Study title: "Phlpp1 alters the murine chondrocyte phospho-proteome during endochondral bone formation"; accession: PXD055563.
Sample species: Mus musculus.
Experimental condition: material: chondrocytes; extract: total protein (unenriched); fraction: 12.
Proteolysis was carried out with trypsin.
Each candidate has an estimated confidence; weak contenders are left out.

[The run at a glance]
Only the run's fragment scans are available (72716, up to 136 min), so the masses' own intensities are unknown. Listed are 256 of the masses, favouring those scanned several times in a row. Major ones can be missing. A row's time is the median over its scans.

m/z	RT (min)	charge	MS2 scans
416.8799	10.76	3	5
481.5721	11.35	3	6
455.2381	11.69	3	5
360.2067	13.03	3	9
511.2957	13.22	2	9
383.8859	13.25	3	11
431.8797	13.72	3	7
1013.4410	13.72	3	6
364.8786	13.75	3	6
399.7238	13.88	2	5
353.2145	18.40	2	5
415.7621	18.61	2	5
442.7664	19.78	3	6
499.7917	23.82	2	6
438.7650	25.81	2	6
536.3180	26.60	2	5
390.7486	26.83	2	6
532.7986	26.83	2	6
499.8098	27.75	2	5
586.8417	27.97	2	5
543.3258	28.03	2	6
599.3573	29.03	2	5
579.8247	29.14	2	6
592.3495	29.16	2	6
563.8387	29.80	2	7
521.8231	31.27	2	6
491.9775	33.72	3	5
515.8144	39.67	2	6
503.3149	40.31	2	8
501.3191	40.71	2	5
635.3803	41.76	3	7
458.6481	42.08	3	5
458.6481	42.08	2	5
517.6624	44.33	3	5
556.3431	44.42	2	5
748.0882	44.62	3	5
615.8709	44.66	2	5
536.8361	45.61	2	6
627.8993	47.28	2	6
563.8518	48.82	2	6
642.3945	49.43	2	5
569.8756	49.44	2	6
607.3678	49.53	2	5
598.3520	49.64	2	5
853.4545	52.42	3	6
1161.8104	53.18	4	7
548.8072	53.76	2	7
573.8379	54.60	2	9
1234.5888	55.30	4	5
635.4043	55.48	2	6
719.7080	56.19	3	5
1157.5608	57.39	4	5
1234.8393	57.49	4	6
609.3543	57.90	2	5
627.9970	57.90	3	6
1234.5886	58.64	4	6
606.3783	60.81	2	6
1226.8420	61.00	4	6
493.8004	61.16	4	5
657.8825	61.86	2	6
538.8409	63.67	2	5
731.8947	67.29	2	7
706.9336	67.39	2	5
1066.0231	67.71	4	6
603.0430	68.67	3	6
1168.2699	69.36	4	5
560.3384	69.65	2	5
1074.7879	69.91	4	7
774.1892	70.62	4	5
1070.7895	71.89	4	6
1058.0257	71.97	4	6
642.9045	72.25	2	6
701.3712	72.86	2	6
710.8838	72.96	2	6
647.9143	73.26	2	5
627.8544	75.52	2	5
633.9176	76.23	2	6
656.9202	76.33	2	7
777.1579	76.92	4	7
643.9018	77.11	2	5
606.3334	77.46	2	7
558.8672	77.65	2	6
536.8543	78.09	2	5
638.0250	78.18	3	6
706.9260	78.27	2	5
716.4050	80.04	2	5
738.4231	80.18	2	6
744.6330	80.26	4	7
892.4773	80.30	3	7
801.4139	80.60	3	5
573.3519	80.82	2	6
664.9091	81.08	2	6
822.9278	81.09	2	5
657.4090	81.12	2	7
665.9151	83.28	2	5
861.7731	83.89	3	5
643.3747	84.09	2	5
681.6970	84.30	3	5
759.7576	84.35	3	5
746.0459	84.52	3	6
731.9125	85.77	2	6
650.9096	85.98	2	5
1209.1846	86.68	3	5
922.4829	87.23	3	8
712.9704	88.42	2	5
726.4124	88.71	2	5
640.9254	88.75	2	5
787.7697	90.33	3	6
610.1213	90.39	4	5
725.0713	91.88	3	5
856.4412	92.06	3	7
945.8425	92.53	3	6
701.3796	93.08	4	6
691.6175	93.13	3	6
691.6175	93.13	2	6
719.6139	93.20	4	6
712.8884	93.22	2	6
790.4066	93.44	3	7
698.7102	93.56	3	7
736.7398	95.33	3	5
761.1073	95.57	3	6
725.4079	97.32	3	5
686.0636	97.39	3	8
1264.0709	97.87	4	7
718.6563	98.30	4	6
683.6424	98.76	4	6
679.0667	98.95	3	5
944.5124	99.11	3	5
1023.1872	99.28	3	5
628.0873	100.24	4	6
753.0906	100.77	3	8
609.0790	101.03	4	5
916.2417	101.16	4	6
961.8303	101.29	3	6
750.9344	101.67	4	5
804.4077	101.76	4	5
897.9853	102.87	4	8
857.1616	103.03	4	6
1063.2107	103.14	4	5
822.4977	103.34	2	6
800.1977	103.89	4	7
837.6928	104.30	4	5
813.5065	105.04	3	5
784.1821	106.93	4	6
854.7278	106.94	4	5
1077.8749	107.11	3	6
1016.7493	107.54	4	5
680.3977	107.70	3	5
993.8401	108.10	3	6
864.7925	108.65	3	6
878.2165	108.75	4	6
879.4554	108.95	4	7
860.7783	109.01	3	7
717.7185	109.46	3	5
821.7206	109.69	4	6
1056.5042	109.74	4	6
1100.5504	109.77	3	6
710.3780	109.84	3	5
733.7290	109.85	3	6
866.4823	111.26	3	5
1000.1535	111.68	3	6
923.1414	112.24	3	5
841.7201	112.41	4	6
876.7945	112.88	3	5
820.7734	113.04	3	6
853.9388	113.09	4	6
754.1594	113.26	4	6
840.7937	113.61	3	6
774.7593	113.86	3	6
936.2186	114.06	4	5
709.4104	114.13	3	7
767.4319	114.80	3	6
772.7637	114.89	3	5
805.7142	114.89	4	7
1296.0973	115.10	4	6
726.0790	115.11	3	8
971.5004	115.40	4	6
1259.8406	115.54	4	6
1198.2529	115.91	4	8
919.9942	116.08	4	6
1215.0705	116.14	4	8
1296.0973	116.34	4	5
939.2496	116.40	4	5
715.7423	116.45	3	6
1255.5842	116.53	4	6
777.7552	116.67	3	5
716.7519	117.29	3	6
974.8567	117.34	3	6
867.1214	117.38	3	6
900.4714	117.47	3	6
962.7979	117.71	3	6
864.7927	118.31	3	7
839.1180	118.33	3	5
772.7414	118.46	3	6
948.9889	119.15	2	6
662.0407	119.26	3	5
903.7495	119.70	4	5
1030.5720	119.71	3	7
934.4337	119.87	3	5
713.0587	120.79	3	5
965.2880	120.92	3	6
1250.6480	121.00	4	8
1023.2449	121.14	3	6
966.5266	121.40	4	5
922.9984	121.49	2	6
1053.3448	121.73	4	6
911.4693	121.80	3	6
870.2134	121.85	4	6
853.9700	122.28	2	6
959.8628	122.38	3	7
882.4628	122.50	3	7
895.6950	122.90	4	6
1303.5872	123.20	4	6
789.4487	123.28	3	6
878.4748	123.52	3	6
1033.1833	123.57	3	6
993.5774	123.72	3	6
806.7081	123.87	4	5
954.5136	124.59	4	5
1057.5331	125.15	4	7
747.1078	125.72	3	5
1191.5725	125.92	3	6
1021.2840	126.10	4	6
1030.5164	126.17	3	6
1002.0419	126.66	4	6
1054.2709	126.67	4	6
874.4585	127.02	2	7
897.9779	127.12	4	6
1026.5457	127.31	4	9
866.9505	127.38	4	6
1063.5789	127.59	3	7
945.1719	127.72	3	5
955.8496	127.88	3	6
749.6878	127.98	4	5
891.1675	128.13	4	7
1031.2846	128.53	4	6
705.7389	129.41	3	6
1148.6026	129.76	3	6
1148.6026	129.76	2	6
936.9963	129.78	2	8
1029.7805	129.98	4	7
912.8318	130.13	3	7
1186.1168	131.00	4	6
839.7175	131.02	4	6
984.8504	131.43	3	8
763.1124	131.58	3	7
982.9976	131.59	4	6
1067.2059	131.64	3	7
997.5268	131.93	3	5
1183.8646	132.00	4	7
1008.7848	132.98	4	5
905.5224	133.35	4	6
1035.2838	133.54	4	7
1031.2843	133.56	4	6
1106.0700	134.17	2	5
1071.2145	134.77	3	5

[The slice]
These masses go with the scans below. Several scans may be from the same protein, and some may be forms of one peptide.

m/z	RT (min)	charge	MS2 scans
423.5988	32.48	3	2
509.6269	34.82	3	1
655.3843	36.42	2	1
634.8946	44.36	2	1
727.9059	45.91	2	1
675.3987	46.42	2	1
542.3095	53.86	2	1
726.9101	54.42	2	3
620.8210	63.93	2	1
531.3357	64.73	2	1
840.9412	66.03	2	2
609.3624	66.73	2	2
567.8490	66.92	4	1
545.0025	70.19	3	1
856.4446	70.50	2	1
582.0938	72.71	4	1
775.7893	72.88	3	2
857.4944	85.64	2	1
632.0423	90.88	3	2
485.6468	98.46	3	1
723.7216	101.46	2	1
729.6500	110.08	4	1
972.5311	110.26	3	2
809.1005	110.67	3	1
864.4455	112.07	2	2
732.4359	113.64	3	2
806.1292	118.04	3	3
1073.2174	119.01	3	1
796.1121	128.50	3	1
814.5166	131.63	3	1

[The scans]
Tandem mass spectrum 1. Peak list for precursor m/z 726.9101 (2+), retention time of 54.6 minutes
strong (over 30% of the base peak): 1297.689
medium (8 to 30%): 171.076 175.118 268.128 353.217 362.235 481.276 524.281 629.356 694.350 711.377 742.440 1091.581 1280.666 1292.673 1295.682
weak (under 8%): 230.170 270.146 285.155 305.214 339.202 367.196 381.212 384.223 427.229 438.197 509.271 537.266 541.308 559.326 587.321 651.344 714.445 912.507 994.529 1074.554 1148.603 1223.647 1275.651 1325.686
Interpretation: (tmtpro)-GPP(ox)GIP(ox)GPP(ox)GVR (confidence 70%)
Ion assignments:
m/z 175.12: y(1)
m/z 268.13: internal PP(ox)G
m/z 270.15: internal P(ox)GV
m/z 305.21: whole tag
m/z 362.24: b(1)
m/z 367.20: internal PP(ox)GV
m/z 381.21: internal PP(ox)GI
m/z 427.23: y(4)-NH3
m/z 438.20: internal P(ox)GPP(ox)G
m/z 524.28: y(5)-NH3
m/z 537.27: internal P(ox)GPP(ox)GV
m/z 541.31: y(5)
m/z 629.36: b(4)
m/z 694.35: y(7)-NH3
m/z 711.38: y(7)
m/z 714.45: a(5)
m/z 742.44: b(5)
m/z 912.51: b(7)
m/z 994.53: y(10)
m/z 1074.55: y(11)-NH3
m/z 1091.58: y(11)

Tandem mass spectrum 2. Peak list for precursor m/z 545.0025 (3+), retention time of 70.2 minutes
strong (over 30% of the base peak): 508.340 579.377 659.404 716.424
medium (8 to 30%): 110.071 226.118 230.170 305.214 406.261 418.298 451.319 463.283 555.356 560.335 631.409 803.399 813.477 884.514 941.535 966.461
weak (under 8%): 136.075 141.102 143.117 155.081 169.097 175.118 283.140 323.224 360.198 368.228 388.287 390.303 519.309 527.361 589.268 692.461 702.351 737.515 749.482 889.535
Interpretation: (tmtpro)-TGPVGPAGLAGK(tmtpro) (confidence 99%)
Ion assignments:
m/z 141.10: internal PA-CO
m/z 155.08: internal GP
m/z 169.10: internal PA
m/z 226.12: internal GPA
m/z 283.14: internal GPAG
m/z 305.21: whole tag
m/z 406.26: b(1)
m/z 451.32: y(1)
m/z 463.28: b(2)
m/z 508.34: y(2)
m/z 560.34: b(3)
m/z 579.38: y(3)
m/z 631.41: a(4)
m/z 659.40: b(4)
m/z 692.46: y(4)
m/z 716.42: b(5)
m/z 749.48: y(5)
m/z 813.48: b(6)
m/z 884.51: b(7)
m/z 941.54: b(8)

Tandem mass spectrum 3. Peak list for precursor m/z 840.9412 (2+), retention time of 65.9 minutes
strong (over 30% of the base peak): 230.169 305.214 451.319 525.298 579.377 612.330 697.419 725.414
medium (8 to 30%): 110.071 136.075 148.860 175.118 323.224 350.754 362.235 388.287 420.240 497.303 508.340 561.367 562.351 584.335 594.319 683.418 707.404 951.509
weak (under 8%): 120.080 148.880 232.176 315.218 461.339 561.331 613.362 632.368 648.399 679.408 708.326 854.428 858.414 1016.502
Interpretation: (tmtpro)-N(deam)SSTYWEGK(tmtpro) (confidence 95%)
Ion assignments:
m/z 136.08: imm. Y
m/z 305.21: whole tag
m/z 420.24: b(1)
m/z 451.32: y(1)
m/z 508.34: y(2)
m/z 858.41: b(5)

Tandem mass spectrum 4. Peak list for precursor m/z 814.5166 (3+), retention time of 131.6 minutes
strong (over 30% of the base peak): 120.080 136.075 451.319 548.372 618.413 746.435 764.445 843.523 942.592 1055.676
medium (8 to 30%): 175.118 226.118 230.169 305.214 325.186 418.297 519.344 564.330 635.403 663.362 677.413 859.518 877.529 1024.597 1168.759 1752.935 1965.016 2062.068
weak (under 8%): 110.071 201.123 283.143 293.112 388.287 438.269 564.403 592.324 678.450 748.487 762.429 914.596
Interpretation: (tmtpro)-TLVPQVLILLGGNALSPK(tmtpro) (confidence 98%)
Ion assignments:
m/z 201.12: internal LS
m/z 226.12: internal PQ
m/z 305.21: whole tag
m/z 325.19: internal VPQ
m/z 438.27: internal LVPQ
m/z 451.32: y(1)
m/z 519.34: b(2)
m/z 548.37: y(2)
m/z 618.41: b(3)
m/z 635.40: y(3)
m/z 748.49: y(4)
m/z 843.52: b(5)
m/z 914.60: a(6)
m/z 942.59: b(6)
m/z 1055.68: b(7)
m/z 1168.76: b(8)

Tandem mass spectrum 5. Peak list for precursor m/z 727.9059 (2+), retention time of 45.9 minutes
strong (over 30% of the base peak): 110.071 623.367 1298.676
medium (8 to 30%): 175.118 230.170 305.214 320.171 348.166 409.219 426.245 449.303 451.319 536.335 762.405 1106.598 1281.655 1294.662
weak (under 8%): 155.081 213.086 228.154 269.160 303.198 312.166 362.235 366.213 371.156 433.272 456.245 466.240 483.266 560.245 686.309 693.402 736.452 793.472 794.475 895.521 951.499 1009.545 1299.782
Interpretation: (tmtpro)-GAAGSGGPIGPPGR (confidence 90%)
Ion assignments:
m/z 175.12: y(1)
m/z 305.21: whole tag
m/z 312.17: y(3)-NH3
m/z 362.24: b(1)
m/z 409.22: y(4)-NH3
m/z 426.25: y(4)
m/z 433.27: b(2)
m/z 466.24: y(5)-NH3
m/z 483.27: y(5)
m/z 693.40: y(7)
m/z 762.41: b(7)
m/z 951.50: y(11)

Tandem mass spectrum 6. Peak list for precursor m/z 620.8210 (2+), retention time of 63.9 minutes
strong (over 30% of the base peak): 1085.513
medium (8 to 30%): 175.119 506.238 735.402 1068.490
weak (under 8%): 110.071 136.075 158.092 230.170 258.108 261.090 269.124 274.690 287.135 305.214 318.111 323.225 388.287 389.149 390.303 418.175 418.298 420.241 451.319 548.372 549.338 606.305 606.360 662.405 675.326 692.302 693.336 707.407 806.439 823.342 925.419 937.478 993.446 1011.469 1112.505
Interpretation: (tmtpro)-IMGEAMER (confidence 99%)
Ion assignments:
m/z 158.09: y(1)-NH3
m/z 175.12: y(1)
m/z 258.11: internal GEA
m/z 287.14: y(2)-NH3
m/z 305.21: whole tag
m/z 318.11: internal MGE
m/z 389.15: internal MGEA
m/z 390.30: a(1)
m/z 418.18: y(3)-NH3
m/z 418.30: b(1)
m/z 506.24: y(4)
m/z 549.34: b(2)
m/z 606.36: b(3)
m/z 692.30: y(6)
m/z 707.41: a(4)
m/z 735.40: b(4)
m/z 806.44: b(5)
m/z 823.34: y(7)
m/z 937.48: b(6)

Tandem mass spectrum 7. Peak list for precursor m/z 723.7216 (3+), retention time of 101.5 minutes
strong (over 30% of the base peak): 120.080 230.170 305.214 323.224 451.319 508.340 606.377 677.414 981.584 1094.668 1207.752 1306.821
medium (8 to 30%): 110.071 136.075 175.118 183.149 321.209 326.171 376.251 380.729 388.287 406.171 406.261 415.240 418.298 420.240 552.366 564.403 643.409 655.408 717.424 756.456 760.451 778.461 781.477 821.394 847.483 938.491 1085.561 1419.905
Interpretation: (tmtpro)-TSLATC(cam)FAQETFGK(tmtpro) (confidence 99%)
Ion assignments:
m/z 120.08: imm. F
m/z 305.21: whole tag
m/z 406.26: b(1)
m/z 451.32: y(1)
m/z 508.34: y(2)
m/z 606.38: b(3)
m/z 655.41: y(3)
m/z 677.41: b(4)
m/z 756.46: y(4)
m/z 760.45: b(5)-H2O
m/z 778.46: b(5)
m/z 938.49: b(6)
m/z 1085.56: b(7)

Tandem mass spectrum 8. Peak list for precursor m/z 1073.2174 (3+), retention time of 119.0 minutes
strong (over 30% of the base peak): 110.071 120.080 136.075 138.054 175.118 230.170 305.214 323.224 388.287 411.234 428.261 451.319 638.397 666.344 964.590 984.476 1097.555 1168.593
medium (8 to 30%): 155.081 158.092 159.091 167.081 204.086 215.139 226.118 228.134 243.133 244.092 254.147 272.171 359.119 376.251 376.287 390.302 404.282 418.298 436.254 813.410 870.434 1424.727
Interpretation: (tmtpro)-MTEFGNLALIDQDAGEEN(deam)GVAVPLPGVR (confidence 90%)
Ion assignments:
m/z 120.08: imm. F
m/z 155.08: internal PG
m/z 158.09: y(1)-NH3
m/z 175.12: y(1)
m/z 228.13: internal NL
m/z 244.09: internal DQ
m/z 305.21: whole tag
m/z 359.12: internal DQD
m/z 411.23: y(4)-NH3
m/z 428.26: y(4)
m/z 436.25: b(1)
m/z 638.40: y(6)
m/z 666.34: b(3)
m/z 813.41: b(4)
m/z 870.43: b(5)
m/z 964.59: y(10)
m/z 984.48: b(6)
m/z 1097.56: b(7)
m/z 1168.59: b(8)

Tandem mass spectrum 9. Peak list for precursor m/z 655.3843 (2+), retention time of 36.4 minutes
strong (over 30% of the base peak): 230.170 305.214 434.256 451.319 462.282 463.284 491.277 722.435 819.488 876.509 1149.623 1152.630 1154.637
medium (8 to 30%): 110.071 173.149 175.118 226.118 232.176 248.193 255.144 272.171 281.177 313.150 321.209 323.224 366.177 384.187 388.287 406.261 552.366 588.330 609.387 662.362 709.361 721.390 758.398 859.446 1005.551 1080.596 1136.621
Interpretation: (tmtpro)-EGPP(ox)GTK(tmtpro) (confidence 90%)
Ion assignments:
m/z 305.21: whole tag
m/z 406.26: a(1)
m/z 434.26: b(1)
m/z 451.32: y(1)
m/z 463.28: a(2)
m/z 491.28: b(2)
m/z 552.37: y(2)
m/z 588.33: b(3)
m/z 609.39: y(3)
m/z 722.44: y(4)
m/z 758.40: b(5)
m/z 819.49: y(5)
m/z 859.45: b(6)
m/z 876.51: y(6)

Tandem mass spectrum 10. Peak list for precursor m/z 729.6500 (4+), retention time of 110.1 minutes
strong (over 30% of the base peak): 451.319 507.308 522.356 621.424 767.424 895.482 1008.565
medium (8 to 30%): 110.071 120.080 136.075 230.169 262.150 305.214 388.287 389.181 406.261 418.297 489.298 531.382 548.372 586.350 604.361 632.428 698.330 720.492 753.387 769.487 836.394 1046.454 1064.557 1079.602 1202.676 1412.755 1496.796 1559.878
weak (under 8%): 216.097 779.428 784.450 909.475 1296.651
Interpretation: (tmtpro)-TTPYQIAC(cam)GISQGLADNTVVAK(tmtpro) (confidence 99%)
Ion assignments:
m/z 136.08: imm. Y
m/z 216.10: internal SQ
m/z 305.21: whole tag
m/z 389.18: internal PYQ
m/z 406.26: b(1)
m/z 451.32: y(1)
m/z 489.30: b(2)-H2O
m/z 507.31: b(2)
m/z 522.36: y(2)
m/z 586.35: b(3)-H2O
m/z 604.36: b(3)
m/z 621.42: y(3)
m/z 720.49: y(4)
m/z 767.42: b(4)
m/z 895.48: b(5)
m/z 1008.57: b(6)
m/z 1079.60: b(7)
m/z 1296.65: b(9)

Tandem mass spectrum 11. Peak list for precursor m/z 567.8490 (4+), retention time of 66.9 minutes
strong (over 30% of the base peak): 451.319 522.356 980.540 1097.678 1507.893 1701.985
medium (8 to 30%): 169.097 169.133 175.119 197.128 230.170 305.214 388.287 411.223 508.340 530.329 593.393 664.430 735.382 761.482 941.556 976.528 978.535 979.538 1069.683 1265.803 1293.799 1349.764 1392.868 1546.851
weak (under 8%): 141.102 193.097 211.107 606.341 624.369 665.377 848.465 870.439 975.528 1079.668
Interpretation: (tmtpro)-SSSVK(tmtpro)PVVDPAAAK(tmtpro) (confidence 99%)
Ion assignments:
m/z 141.10: internal PA-CO
m/z 169.10: internal PA
m/z 169.13: internal PV-CO
m/z 197.13: internal PV
m/z 305.21: whole tag
m/z 411.22: internal PVVD
m/z 451.32: y(1)
m/z 522.36: y(2)
m/z 593.39: y(3)
m/z 664.43: y(4)
m/z 665.38: b(4)
m/z 761.48: y(5)
m/z 1069.68: a(5)
m/z 1079.67: b(5)-H2O
m/z 1097.68: b(5)
m/z 1265.80: a(7)
m/z 1293.80: b(7)
m/z 1392.87: b(8)
m/z 1507.89: b(9)

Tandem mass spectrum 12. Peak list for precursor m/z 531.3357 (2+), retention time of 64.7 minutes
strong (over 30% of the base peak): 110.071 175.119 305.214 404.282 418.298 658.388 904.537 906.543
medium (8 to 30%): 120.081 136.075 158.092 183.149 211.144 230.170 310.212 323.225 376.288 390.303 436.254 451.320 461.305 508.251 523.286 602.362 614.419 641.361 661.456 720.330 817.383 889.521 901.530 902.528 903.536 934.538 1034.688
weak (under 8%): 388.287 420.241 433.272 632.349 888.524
Interpretation: (tmtpro)-VPLVSSR (confidence 80%)
Ion assignments:
m/z 158.09: y(1)-NH3
m/z 175.12: y(1)
m/z 305.21: whole tag
m/z 310.21: internal PLV
m/z 376.29: a(1)
m/z 404.28: b(1)
m/z 614.42: b(3)
m/z 641.36: y(6)-NH3
m/z 658.39: y(6)

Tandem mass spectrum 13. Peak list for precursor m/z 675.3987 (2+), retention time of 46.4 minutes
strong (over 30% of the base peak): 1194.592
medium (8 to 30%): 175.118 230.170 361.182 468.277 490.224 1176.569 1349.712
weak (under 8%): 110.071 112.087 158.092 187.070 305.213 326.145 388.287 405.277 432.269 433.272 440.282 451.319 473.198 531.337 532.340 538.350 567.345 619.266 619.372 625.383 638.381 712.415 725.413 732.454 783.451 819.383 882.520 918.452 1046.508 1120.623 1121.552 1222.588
Interpretation: (tmtpro)-YVASSSK(tmtpro) (confidence 99%)
Ion assignments:
m/z 305.21: whole tag
m/z 440.28: a(1)
m/z 451.32: y(1)
m/z 468.28: b(1)
m/z 538.35: y(2)
m/z 567.35: b(2)
m/z 625.38: y(3)
m/z 638.38: b(3)
m/z 712.42: y(4)
m/z 725.41: b(4)
m/z 783.45: y(5)
m/z 882.52: y(6)
Likely interfering peptide: (tmtpro)-QVSIEEGER, 2+, precursor 675.86. Ions: y(1) 175.12, y(3) 361.18, y(4) 490.22, b(2) 532.34, y(5) 619.27, b(3) 619.37, b(4) 732.45, y(7) 819.38, y(8) 918.45

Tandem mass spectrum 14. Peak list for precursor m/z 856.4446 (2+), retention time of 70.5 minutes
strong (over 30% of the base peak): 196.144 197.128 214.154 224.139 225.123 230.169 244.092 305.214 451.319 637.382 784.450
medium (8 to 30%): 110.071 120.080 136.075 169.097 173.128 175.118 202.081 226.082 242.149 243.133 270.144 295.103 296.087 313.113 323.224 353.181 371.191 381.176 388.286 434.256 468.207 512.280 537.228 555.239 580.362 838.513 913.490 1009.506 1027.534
Interpretation: QLENSLNEFGEK(tmtpro) (confidence 99%)
Ion assignments:
m/z 120.08: imm. F
m/z 202.08: internal NS
m/z 214.15: a(2)
m/z 224.14: b(2)-H2O
m/z 225.12: b(2)-NH3
m/z 226.08: internal EN-H2O
m/z 242.15: b(2)
m/z 243.13: internal LE
m/z 244.09: internal EN
m/z 305.21: whole tag
m/z 353.18: b(3)-H2O
m/z 371.19: b(3)
m/z 451.32: y(1)
m/z 468.21: b(4)-NH3
m/z 555.24: b(5)-NH3
m/z 580.36: y(2)
m/z 637.38: y(3)
m/z 784.45: y(4)
m/z 913.49: y(5)
m/z 1027.53: y(6)

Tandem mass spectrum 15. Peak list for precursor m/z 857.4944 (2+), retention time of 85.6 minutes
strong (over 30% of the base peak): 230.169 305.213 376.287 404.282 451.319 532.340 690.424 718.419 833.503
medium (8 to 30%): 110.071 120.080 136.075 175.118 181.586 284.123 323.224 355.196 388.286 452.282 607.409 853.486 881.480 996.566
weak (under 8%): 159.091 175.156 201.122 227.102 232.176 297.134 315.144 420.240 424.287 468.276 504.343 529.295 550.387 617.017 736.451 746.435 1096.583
Interpretation: (tmtpro)-VQWYPEGVK(tmtpro) (confidence 99%)
Ion assignments:
m/z 136.08: imm. Y
m/z 159.09: imm. W
m/z 227.10: internal PE
m/z 284.12: internal PEG
m/z 305.21: whole tag
m/z 315.14: internal QW
m/z 376.29: a(1)
m/z 404.28: b(1)
m/z 451.32: y(1)
m/z 504.34: a(2)
m/z 532.34: b(2)
m/z 550.39: y(2)
m/z 607.41: y(3)
m/z 690.42: a(3)
m/z 718.42: b(3)
m/z 736.45: y(4)
m/z 833.50: y(5)
m/z 853.49: a(4)
m/z 881.48: b(4)
m/z 996.57: y(6)

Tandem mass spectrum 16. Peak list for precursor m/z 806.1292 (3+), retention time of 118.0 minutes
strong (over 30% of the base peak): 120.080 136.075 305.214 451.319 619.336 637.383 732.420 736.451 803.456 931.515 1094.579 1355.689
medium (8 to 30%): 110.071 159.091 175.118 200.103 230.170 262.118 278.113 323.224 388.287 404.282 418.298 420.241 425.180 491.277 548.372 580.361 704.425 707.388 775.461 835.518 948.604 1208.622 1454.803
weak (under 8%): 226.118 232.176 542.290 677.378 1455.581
Interpretation: (tmtpro)-N(deam)AQLAQYNFILVVGEK(tmtpro) (confidence 99%)
Ion assignments:
m/z 120.08: imm. F
m/z 136.08: imm. Y
m/z 200.10: internal AQ
m/z 262.12: internal NF
m/z 278.11: internal YN
m/z 305.21: whole tag
m/z 420.24: b(1)
m/z 425.18: internal YNF
m/z 451.32: y(1)
m/z 491.28: b(2)
m/z 580.36: y(2)
m/z 619.34: b(3)
m/z 637.38: y(3)
m/z 704.43: a(4)
m/z 732.42: b(4)
m/z 736.45: y(4)
m/z 775.46: a(5)
m/z 803.46: b(5)
m/z 835.52: y(5)
m/z 931.52: b(6)
m/z 948.60: y(6)
m/z 1094.58: b(7)
m/z 1208.62: b(8)
m/z 1355.69: b(9)

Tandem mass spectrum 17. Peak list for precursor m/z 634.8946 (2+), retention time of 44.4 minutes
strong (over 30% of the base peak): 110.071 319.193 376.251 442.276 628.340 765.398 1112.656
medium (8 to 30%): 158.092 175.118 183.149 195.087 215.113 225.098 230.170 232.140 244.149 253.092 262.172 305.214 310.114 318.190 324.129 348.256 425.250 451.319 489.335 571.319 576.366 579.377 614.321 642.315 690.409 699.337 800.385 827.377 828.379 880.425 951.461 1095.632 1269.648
Interpretation: not identified

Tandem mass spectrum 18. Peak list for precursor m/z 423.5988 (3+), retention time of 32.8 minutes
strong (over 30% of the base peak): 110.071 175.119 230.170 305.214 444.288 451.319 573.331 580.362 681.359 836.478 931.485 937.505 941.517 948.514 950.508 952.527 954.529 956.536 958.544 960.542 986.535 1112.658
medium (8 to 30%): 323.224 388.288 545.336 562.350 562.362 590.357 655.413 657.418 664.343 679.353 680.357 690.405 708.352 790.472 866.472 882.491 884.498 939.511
Interpretation: EK(tmtpro)AGAGK(tmtpro) (confidence 50%)
Ion assignments:
m/z 305.21: whole tag
m/z 451.32: y(1)
m/z 545.34: b(2)-NH3
m/z 562.35: b(2)
m/z 690.41: b(4)

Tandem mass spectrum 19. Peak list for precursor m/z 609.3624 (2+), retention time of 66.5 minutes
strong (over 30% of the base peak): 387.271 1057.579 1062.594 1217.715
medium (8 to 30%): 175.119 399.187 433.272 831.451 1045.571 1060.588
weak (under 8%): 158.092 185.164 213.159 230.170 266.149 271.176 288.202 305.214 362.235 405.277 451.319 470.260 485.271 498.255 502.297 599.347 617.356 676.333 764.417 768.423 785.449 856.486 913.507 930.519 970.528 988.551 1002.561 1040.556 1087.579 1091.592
Interpretation: (tmtpro)-GAPSVDVLR (confidence 99%)
Ion assignments:
m/z 158.09: y(1)-NH3
m/z 175.12: y(1)
m/z 271.18: y(2)-NH3
m/z 288.20: y(2)
m/z 305.21: whole tag
m/z 362.24: b(1)
m/z 387.27: y(3)
m/z 399.19: internal PSVD
m/z 405.28: a(2)
m/z 433.27: b(2)
m/z 485.27: y(4)-NH3
m/z 498.26: internal PSVDV
m/z 502.30: y(4)
m/z 599.35: b(4)-H2O
m/z 617.36: b(4)
m/z 768.42: y(7)-NH3
m/z 785.45: y(7)
m/z 831.45: b(6)
m/z 856.49: y(8)
m/z 930.52: b(7)
m/z 1217.72: prec

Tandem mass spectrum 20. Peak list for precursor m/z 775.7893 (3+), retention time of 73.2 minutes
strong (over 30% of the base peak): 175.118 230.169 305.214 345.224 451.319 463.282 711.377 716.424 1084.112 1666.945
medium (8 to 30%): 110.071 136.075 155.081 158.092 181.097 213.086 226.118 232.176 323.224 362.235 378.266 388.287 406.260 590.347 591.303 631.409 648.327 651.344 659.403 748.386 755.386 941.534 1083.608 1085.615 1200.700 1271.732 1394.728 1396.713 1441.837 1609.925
Compared with scan 2, this peptide measures about 692.36 Da heavier. The peaks in common include that scan's b(1), b(2), b(4), b(5) and b(8). Moved by the same mass: that scan's y(2) to 1200.70 (y(9) here), y(3) to 1271.73 (y(10) here), y(5) to 1441.84 (y(12) here).
Interpretation: (tmtpro)-TGPVGPAGLAGK(tmtpro)PGPDGLR (confidence 99%)
Ion assignments:
m/z 155.08: internal GP
m/z 158.09: y(1)-NH3
m/z 175.12: y(1)
m/z 213.09: internal PD
m/z 226.12: internal GPA
m/z 305.21: whole tag
m/z 345.22: y(3)
m/z 378.27: a(1)
m/z 406.26: b(1)
m/z 463.28: b(2)
m/z 631.41: a(4)
m/z 659.40: b(4)
m/z 711.38: y(7)
m/z 716.42: b(5)
m/z 941.53: b(8)
m/z 1200.70: y(9)
m/z 1271.73: y(10)
m/z 1441.84: y(12)
m/z 1609.93: y(14)
m/z 1666.95: y(15)

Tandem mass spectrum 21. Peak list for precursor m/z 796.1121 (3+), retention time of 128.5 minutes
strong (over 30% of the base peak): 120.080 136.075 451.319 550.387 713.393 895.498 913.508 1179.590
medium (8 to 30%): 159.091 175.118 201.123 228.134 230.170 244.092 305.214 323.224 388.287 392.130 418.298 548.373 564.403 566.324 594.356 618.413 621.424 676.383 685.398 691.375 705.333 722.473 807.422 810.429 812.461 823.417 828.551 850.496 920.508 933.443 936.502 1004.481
Interpretation: (tmtpro)-LEEM(ox)INELAVAMTAVK(tmtpro) (confidence 98%)
Ion assignments:
m/z 305.21: whole tag
m/z 418.30: b(1)
m/z 451.32: y(1)
m/z 550.39: y(2)
m/z 621.42: y(3)
m/z 676.38: b(3)
m/z 722.47: y(4)
m/z 823.42: b(4)
m/z 936.50: b(5)
m/z 1179.59: b(7)

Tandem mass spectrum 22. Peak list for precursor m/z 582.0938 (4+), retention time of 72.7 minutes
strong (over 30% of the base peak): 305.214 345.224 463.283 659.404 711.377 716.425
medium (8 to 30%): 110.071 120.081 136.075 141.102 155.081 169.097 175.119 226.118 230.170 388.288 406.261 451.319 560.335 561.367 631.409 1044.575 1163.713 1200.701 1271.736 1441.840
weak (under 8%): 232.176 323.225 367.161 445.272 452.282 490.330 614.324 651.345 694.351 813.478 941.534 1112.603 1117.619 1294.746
Same neutral mass as scan 20, at another charge and at about the same time. Recurring here: scan 20's b(5), b(8), y(1), y(3), y(7), y(9), y(10) and y(12).
Interpretation: (tmtpro)-TGPVGPAGLAGK(tmtpro)PGPDGLR (confidence 99%)
Ion assignments:
m/z 141.10: internal PA-CO
m/z 155.08: internal GP
m/z 169.10: internal PA
m/z 175.12: y(1)
m/z 226.12: internal GPA
m/z 305.21: whole tag
m/z 345.22: y(3)
m/z 367.16: internal PGPD
m/z 406.26: b(1)
m/z 445.27: b(2)-H2O
m/z 463.28: b(2)
m/z 490.33: internal GK(tmtpro)
m/z 560.34: b(3)
m/z 561.37: internal AGK(tmtpro)
m/z 614.32: y(6)
m/z 631.41: a(4)
m/z 659.40: b(4)
m/z 694.35: y(7)-NH3
m/z 711.38: y(7)
m/z 716.43: b(5)
m/z 813.48: b(6)
m/z 941.53: b(8)
m/z 1200.70: y(9)
m/z 1271.74: y(10)
m/z 1441.84: y(12)

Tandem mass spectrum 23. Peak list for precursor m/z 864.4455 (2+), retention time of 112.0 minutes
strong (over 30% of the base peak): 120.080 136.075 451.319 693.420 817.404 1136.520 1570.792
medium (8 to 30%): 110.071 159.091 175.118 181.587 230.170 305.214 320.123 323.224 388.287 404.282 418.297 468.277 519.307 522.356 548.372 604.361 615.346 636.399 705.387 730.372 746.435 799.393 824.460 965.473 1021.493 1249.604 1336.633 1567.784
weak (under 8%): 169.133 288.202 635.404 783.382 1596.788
Interpretation: unassigned

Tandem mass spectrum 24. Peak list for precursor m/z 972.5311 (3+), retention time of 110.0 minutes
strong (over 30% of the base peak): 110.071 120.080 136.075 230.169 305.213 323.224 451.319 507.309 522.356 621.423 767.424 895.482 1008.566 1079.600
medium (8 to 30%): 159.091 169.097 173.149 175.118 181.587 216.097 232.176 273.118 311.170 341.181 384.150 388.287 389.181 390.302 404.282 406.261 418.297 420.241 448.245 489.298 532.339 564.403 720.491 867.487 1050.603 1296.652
Same neutral mass as scan 10, at another charge and at about the same time. Shared peaks include scan 10's b(5), b(6), b(7), b(9), y(1), y(2), y(3) and y(4).
Interpretation: (tmtpro)-TTPYQIAC(cam)GISQGLADNTVVAK(tmtpro) (confidence 99%)
Ion assignments:
m/z 136.08: imm. Y
m/z 216.10: internal SQ
m/z 273.12: internal SQG
m/z 305.21: whole tag
m/z 389.18: internal PYQ
m/z 406.26: b(1)
m/z 451.32: y(1)
m/z 489.30: b(2)-H2O
m/z 507.31: b(2)
m/z 522.36: y(2)
m/z 621.42: y(3)
m/z 720.49: y(4)
m/z 767.42: b(4)
m/z 867.49: a(5)
m/z 895.48: b(5)
m/z 1008.57: b(6)
m/z 1050.60: y(7)
m/z 1079.60: b(7)
m/z 1296.65: b(9)

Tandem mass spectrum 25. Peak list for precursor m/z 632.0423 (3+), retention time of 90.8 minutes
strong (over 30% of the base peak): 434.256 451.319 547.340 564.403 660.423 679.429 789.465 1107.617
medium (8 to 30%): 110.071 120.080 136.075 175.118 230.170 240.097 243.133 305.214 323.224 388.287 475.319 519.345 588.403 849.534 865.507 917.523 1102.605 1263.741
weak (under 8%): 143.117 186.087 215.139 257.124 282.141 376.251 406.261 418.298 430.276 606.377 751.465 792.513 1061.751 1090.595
Interpretation: (tmtpro)-ELLEQQGIDIK(tmtpro) (confidence 99%)
Ion assignments:
m/z 186.09: internal QG
m/z 215.14: internal LE-CO
m/z 243.13: internal LE
m/z 257.12: internal QQ
m/z 305.21: whole tag
m/z 406.26: a(1)
m/z 434.26: b(1)
m/z 451.32: y(1)
m/z 519.35: a(2)
m/z 547.34: b(2)
m/z 564.40: y(2)
m/z 660.42: b(3)
m/z 679.43: y(3)
m/z 789.47: b(4)
m/z 792.51: y(4)
m/z 849.53: y(5)
m/z 917.52: b(5)
m/z 1102.61: b(7)

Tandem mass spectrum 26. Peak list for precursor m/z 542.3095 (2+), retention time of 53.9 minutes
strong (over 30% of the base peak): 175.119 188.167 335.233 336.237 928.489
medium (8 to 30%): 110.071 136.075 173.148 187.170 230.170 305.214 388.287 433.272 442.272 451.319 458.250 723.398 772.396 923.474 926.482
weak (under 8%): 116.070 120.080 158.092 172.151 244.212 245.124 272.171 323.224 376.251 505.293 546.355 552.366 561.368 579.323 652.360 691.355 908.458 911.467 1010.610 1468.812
Interpretation: (tmtpro)-AEFAVSR (confidence 90%)
Ion assignments:
m/z 120.08: imm. F
m/z 158.09: y(1)-NH3
m/z 175.12: y(1)
m/z 245.12: y(2)-NH3
m/z 305.21: whole tag
m/z 376.25: b(1)
m/z 505.29: b(2)
m/z 579.32: y(5)
m/z 652.36: b(3)
m/z 723.40: b(4)

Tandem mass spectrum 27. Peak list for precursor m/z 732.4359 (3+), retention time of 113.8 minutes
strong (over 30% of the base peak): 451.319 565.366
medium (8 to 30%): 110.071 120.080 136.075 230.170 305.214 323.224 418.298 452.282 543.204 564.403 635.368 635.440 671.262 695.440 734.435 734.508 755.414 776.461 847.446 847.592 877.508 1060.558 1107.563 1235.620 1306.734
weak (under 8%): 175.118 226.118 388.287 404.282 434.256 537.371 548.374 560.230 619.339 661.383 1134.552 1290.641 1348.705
Interpretation: (tmtpro)-FIPNTDDQIIVALK(tmtpro) (confidence 99%)
Ion assignments:
m/z 120.08: imm. F
m/z 305.21: whole tag
m/z 451.32: y(1)
m/z 452.28: b(1)
m/z 537.37: a(2)
m/z 543.20: internal PNTDD
m/z 564.40: y(2)
m/z 565.37: b(2)
m/z 635.44: y(3)
m/z 671.26: internal PNTDDQ
m/z 734.51: y(4)
m/z 776.46: b(4)
m/z 847.59: y(5)
m/z 877.51: b(5)
m/z 1107.56: b(7)
m/z 1235.62: b(8)
m/z 1348.71: b(9)

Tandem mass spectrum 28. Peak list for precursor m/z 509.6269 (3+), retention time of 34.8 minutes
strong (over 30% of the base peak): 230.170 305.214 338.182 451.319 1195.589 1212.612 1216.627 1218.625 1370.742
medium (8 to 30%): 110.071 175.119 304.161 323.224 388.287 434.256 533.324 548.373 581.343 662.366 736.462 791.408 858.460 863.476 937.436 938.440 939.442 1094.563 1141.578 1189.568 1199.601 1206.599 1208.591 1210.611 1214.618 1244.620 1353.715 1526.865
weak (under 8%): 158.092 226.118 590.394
Interpretation: (tmtpro)-LDEEERK(tmtpro) (confidence 60%)
Ion assignments:
m/z 305.21: whole tag
m/z 451.32: y(1)
m/z 533.32: b(2)
m/z 590.39: y(2)-NH3
m/z 662.37: b(3)
m/z 736.46: y(3)
m/z 791.41: b(4)
m/z 1526.87: prec

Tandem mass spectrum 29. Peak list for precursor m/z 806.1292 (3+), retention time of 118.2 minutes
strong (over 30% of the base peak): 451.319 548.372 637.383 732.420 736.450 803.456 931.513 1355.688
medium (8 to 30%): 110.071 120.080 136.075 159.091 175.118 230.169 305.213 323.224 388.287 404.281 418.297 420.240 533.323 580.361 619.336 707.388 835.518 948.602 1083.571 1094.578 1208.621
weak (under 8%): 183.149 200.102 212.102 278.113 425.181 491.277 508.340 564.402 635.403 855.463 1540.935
Same precursor as scan 16 and at about the same time. The peaks in common include scan 16's b(8), b(9), y(1), y(2), y(3), y(4), y(5) and y(6).
Interpretation: (tmtpro)-N(deam)AQLAQYNFILVVGEK(tmtpro) (confidence 99%)
Ion assignments:
m/z 120.08: imm. F
m/z 136.08: imm. Y
m/z 200.10: internal AQ
m/z 278.11: internal YN
m/z 305.21: whole tag
m/z 420.24: b(1)
m/z 425.18: internal YNF
m/z 451.32: y(1)
m/z 491.28: b(2)
m/z 580.36: y(2)
m/z 619.34: b(3)
m/z 637.38: y(3)
m/z 732.42: b(4)
m/z 736.45: y(4)
m/z 803.46: b(5)
m/z 835.52: y(5)
m/z 931.51: b(6)
m/z 948.60: y(6)
m/z 1094.58: b(7)
m/z 1208.62: b(8)
m/z 1355.69: b(9)

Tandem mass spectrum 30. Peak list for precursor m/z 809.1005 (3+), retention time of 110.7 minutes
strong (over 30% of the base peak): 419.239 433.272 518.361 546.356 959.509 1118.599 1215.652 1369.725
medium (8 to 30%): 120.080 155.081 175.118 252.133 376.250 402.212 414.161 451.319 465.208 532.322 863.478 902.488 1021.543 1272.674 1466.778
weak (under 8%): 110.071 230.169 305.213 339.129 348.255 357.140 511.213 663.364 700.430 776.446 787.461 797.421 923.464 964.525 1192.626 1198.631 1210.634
Interpretation: (tmtpro)-AGLPGSDGPPGPPGTSLMLPFR (confidence 99%)
Ion assignments:
m/z 120.08: imm. F
m/z 155.08: internal PG
m/z 175.12: y(1)
m/z 252.13: internal GPP
m/z 305.21: whole tag
m/z 348.26: a(1)
m/z 357.14: internal PGSD
m/z 376.25: b(1)
m/z 402.21: y(3)-NH3
m/z 414.16: internal PGSDG
m/z 419.24: y(3)
m/z 433.27: b(2)
m/z 511.21: internal PGSDGP
m/z 518.36: a(3)
m/z 532.32: y(4)
m/z 546.36: b(3)
m/z 663.36: y(5)
m/z 700.43: b(5)
m/z 776.45: y(6)
m/z 787.46: b(6)
m/z 863.48: y(7)
m/z 902.49: b(7)
m/z 959.51: b(8)
m/z 964.53: y(8)
m/z 1021.54: y(9)
m/z 1118.60: y(10)
m/z 1192.63: b(11)-H2O
m/z 1198.63: y(11)-NH3
m/z 1210.63: b(11)
m/z 1215.65: y(11)
m/z 1272.67: y(12)
m/z 1369.73: y(13)
m/z 1466.78: y(14)

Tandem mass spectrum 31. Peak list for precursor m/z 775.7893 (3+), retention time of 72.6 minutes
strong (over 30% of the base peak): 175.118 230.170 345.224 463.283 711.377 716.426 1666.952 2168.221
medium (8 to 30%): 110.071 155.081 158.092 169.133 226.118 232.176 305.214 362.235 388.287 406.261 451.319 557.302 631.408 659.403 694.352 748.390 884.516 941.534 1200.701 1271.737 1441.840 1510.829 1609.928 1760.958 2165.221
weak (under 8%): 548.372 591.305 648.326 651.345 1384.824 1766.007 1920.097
Same precursor as scan 20. The peaks in common include that scan's y(1), y(3), y(7), y(9), y(10), y(12), y(14) and y(15).
Interpretation: (tmtpro)-TGPVGPAGLAGK(tmtpro)PGPDGLR (confidence 99%)
Ion assignments:
m/z 155.08: internal GP
m/z 158.09: y(1)-NH3
m/z 175.12: y(1)
m/z 226.12: internal GPA
m/z 305.21: whole tag
m/z 345.22: y(3)
m/z 406.26: b(1)
m/z 463.28: b(2)
m/z 557.30: y(5)
m/z 631.41: a(4)
m/z 659.40: b(4)
m/z 694.35: y(7)-NH3
m/z 711.38: y(7)
m/z 716.43: b(5)
m/z 884.52: b(7)
m/z 941.53: b(8)
m/z 1200.70: y(9)
m/z 1271.74: y(10)
m/z 1384.82: y(11)
m/z 1441.84: y(12)
m/z 1609.93: y(14)
m/z 1666.95: y(15)
m/z 1766.01: y(16)
m/z 1920.10: y(18)

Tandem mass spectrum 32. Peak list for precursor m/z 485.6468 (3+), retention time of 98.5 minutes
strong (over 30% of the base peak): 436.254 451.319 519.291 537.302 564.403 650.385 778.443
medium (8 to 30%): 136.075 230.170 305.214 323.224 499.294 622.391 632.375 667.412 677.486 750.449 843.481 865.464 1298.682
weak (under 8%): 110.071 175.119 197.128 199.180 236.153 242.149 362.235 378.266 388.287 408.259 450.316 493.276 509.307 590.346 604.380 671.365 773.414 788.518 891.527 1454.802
Interpretation: (tmtpro)-MTLQLIK(tmtpro) (confidence 99%)
Ion assignments:
m/z 242.15: internal LQ
m/z 305.21: whole tag
m/z 408.26: a(1)
m/z 436.25: b(1)
m/z 451.32: y(1)
m/z 509.31: a(2)
m/z 519.29: b(2)-H2O
m/z 537.30: b(2)
m/z 564.40: y(2)
m/z 622.39: a(3)
m/z 632.38: b(3)-H2O
m/z 650.39: b(3)
m/z 677.49: y(3)
m/z 750.45: a(4)
m/z 778.44: b(4)
m/z 788.52: y(4)-NH3
m/z 891.53: b(5)

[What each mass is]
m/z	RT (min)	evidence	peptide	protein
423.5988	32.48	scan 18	EK(tmtpro)AGAGK(tmtpro) (uncertain)	Kif15, if the peptide is right
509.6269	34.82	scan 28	(tmtpro)-LDEEERK(tmtpro) (uncertain)	Kif15, if the peptide is right
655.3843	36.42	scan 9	(tmtpro)-EGPP(ox)GTK(tmtpro)	Col11a2
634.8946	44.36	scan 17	unassigned	-
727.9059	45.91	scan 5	(tmtpro)-GAAGSGGPIGPPGR	Col11a2
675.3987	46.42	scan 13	(tmtpro)-YVASSSK(tmtpro)	Nle1
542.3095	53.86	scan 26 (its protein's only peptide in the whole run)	(tmtpro)-AEFAVSR	Col27a1 (rests on one peptide)
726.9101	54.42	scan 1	(tmtpro)-GPP(ox)GIP(ox)GPP(ox)GVR (uncertain)	Col11a2, if the peptide is right
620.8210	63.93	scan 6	(tmtpro)-IMGEAMER	Tars1
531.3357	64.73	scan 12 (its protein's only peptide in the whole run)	(tmtpro)-VPLVSSR (uncertain)	Tmem231, if the peptide is right (rests on one peptide)
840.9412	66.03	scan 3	(tmtpro)-N(deam)SSTYWEGK(tmtpro)	Tars1
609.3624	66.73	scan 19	(tmtpro)-GAPSVDVLR	Col11a2
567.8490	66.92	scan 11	(tmtpro)-SSSVK(tmtpro)PVVDPAAAK(tmtpro)	Ciapin1
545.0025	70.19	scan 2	(tmtpro)-TGPVGPAGLAGK(tmtpro)	Col11a2
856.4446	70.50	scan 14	QLENSLNEFGEK(tmtpro)	Tars1
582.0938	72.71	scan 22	(tmtpro)-TGPVGPAGLAGK(tmtpro)PGPDGLR	Col11a2
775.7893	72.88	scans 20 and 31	(tmtpro)-TGPVGPAGLAGK(tmtpro)PGPDGLR	Col11a2
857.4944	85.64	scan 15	(tmtpro)-VQWYPEGVK(tmtpro)	Ube2o
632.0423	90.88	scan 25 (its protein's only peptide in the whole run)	(tmtpro)-ELLEQQGIDIK(tmtpro)	Kif1c (rests on one peptide)
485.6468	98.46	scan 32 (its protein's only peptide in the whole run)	(tmtpro)-MTLQLIK(tmtpro)	Ppan (rests on one peptide)
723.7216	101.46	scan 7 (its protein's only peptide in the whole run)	(tmtpro)-TSLATC(cam)FAQETFGK(tmtpro)	Rab28 (rests on one peptide)
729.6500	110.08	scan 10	(tmtpro)-TTPYQIAC(cam)GISQGLADNTVVAK(tmtpro)	Tars1
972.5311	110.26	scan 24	(tmtpro)-TTPYQIAC(cam)GISQGLADNTVVAK(tmtpro)	Tars1
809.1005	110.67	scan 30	(tmtpro)-AGLPGSDGPPGPPGTSLMLPFR	Col11a2
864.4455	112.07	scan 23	unassigned	-
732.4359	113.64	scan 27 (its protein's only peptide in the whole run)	(tmtpro)-FIPNTDDQIIVALK(tmtpro)	Cant1 (rests on one peptide)
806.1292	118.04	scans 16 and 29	(tmtpro)-N(deam)AQLAQYNFILVVGEK(tmtpro)	Tars1 (or a close relative)
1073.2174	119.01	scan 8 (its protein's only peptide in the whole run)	(tmtpro)-MTEFGNLALIDQDAGEEN(deam)GVAVPLPGVR	Pwp2 (rests on one peptide)
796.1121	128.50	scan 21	(tmtpro)-LEEM(ox)INELAVAMTAVK(tmtpro)	Tmed2
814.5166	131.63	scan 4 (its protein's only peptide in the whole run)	(tmtpro)-TLVPQVLILLGGNALSPK(tmtpro)	Mad2l1bp (rests on one peptide)

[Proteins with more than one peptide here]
- Scans 2, 5, 9, 19, 20, 22, 30 and 31: 6 peptides of Collagen alpha-2(XI) chain (Col11a2, Q64739). These scans cover residues 28-36, 434-455, 696-702, 1021-1034 and 1350-1368 of its 1736 residues. Scan 1 may belong here too.
- Scans 3, 6, 10, 14, 16, 24 and 29: 5 peptides of Threonine--tRNA ligase 1, cytoplasmic (Tars1, Q9D0R2). These scans cover residues 99-120, 159-166, 279-287, 517-528 and 663-678 of its 722 residues. 1 of the peptides could also come from a close relative.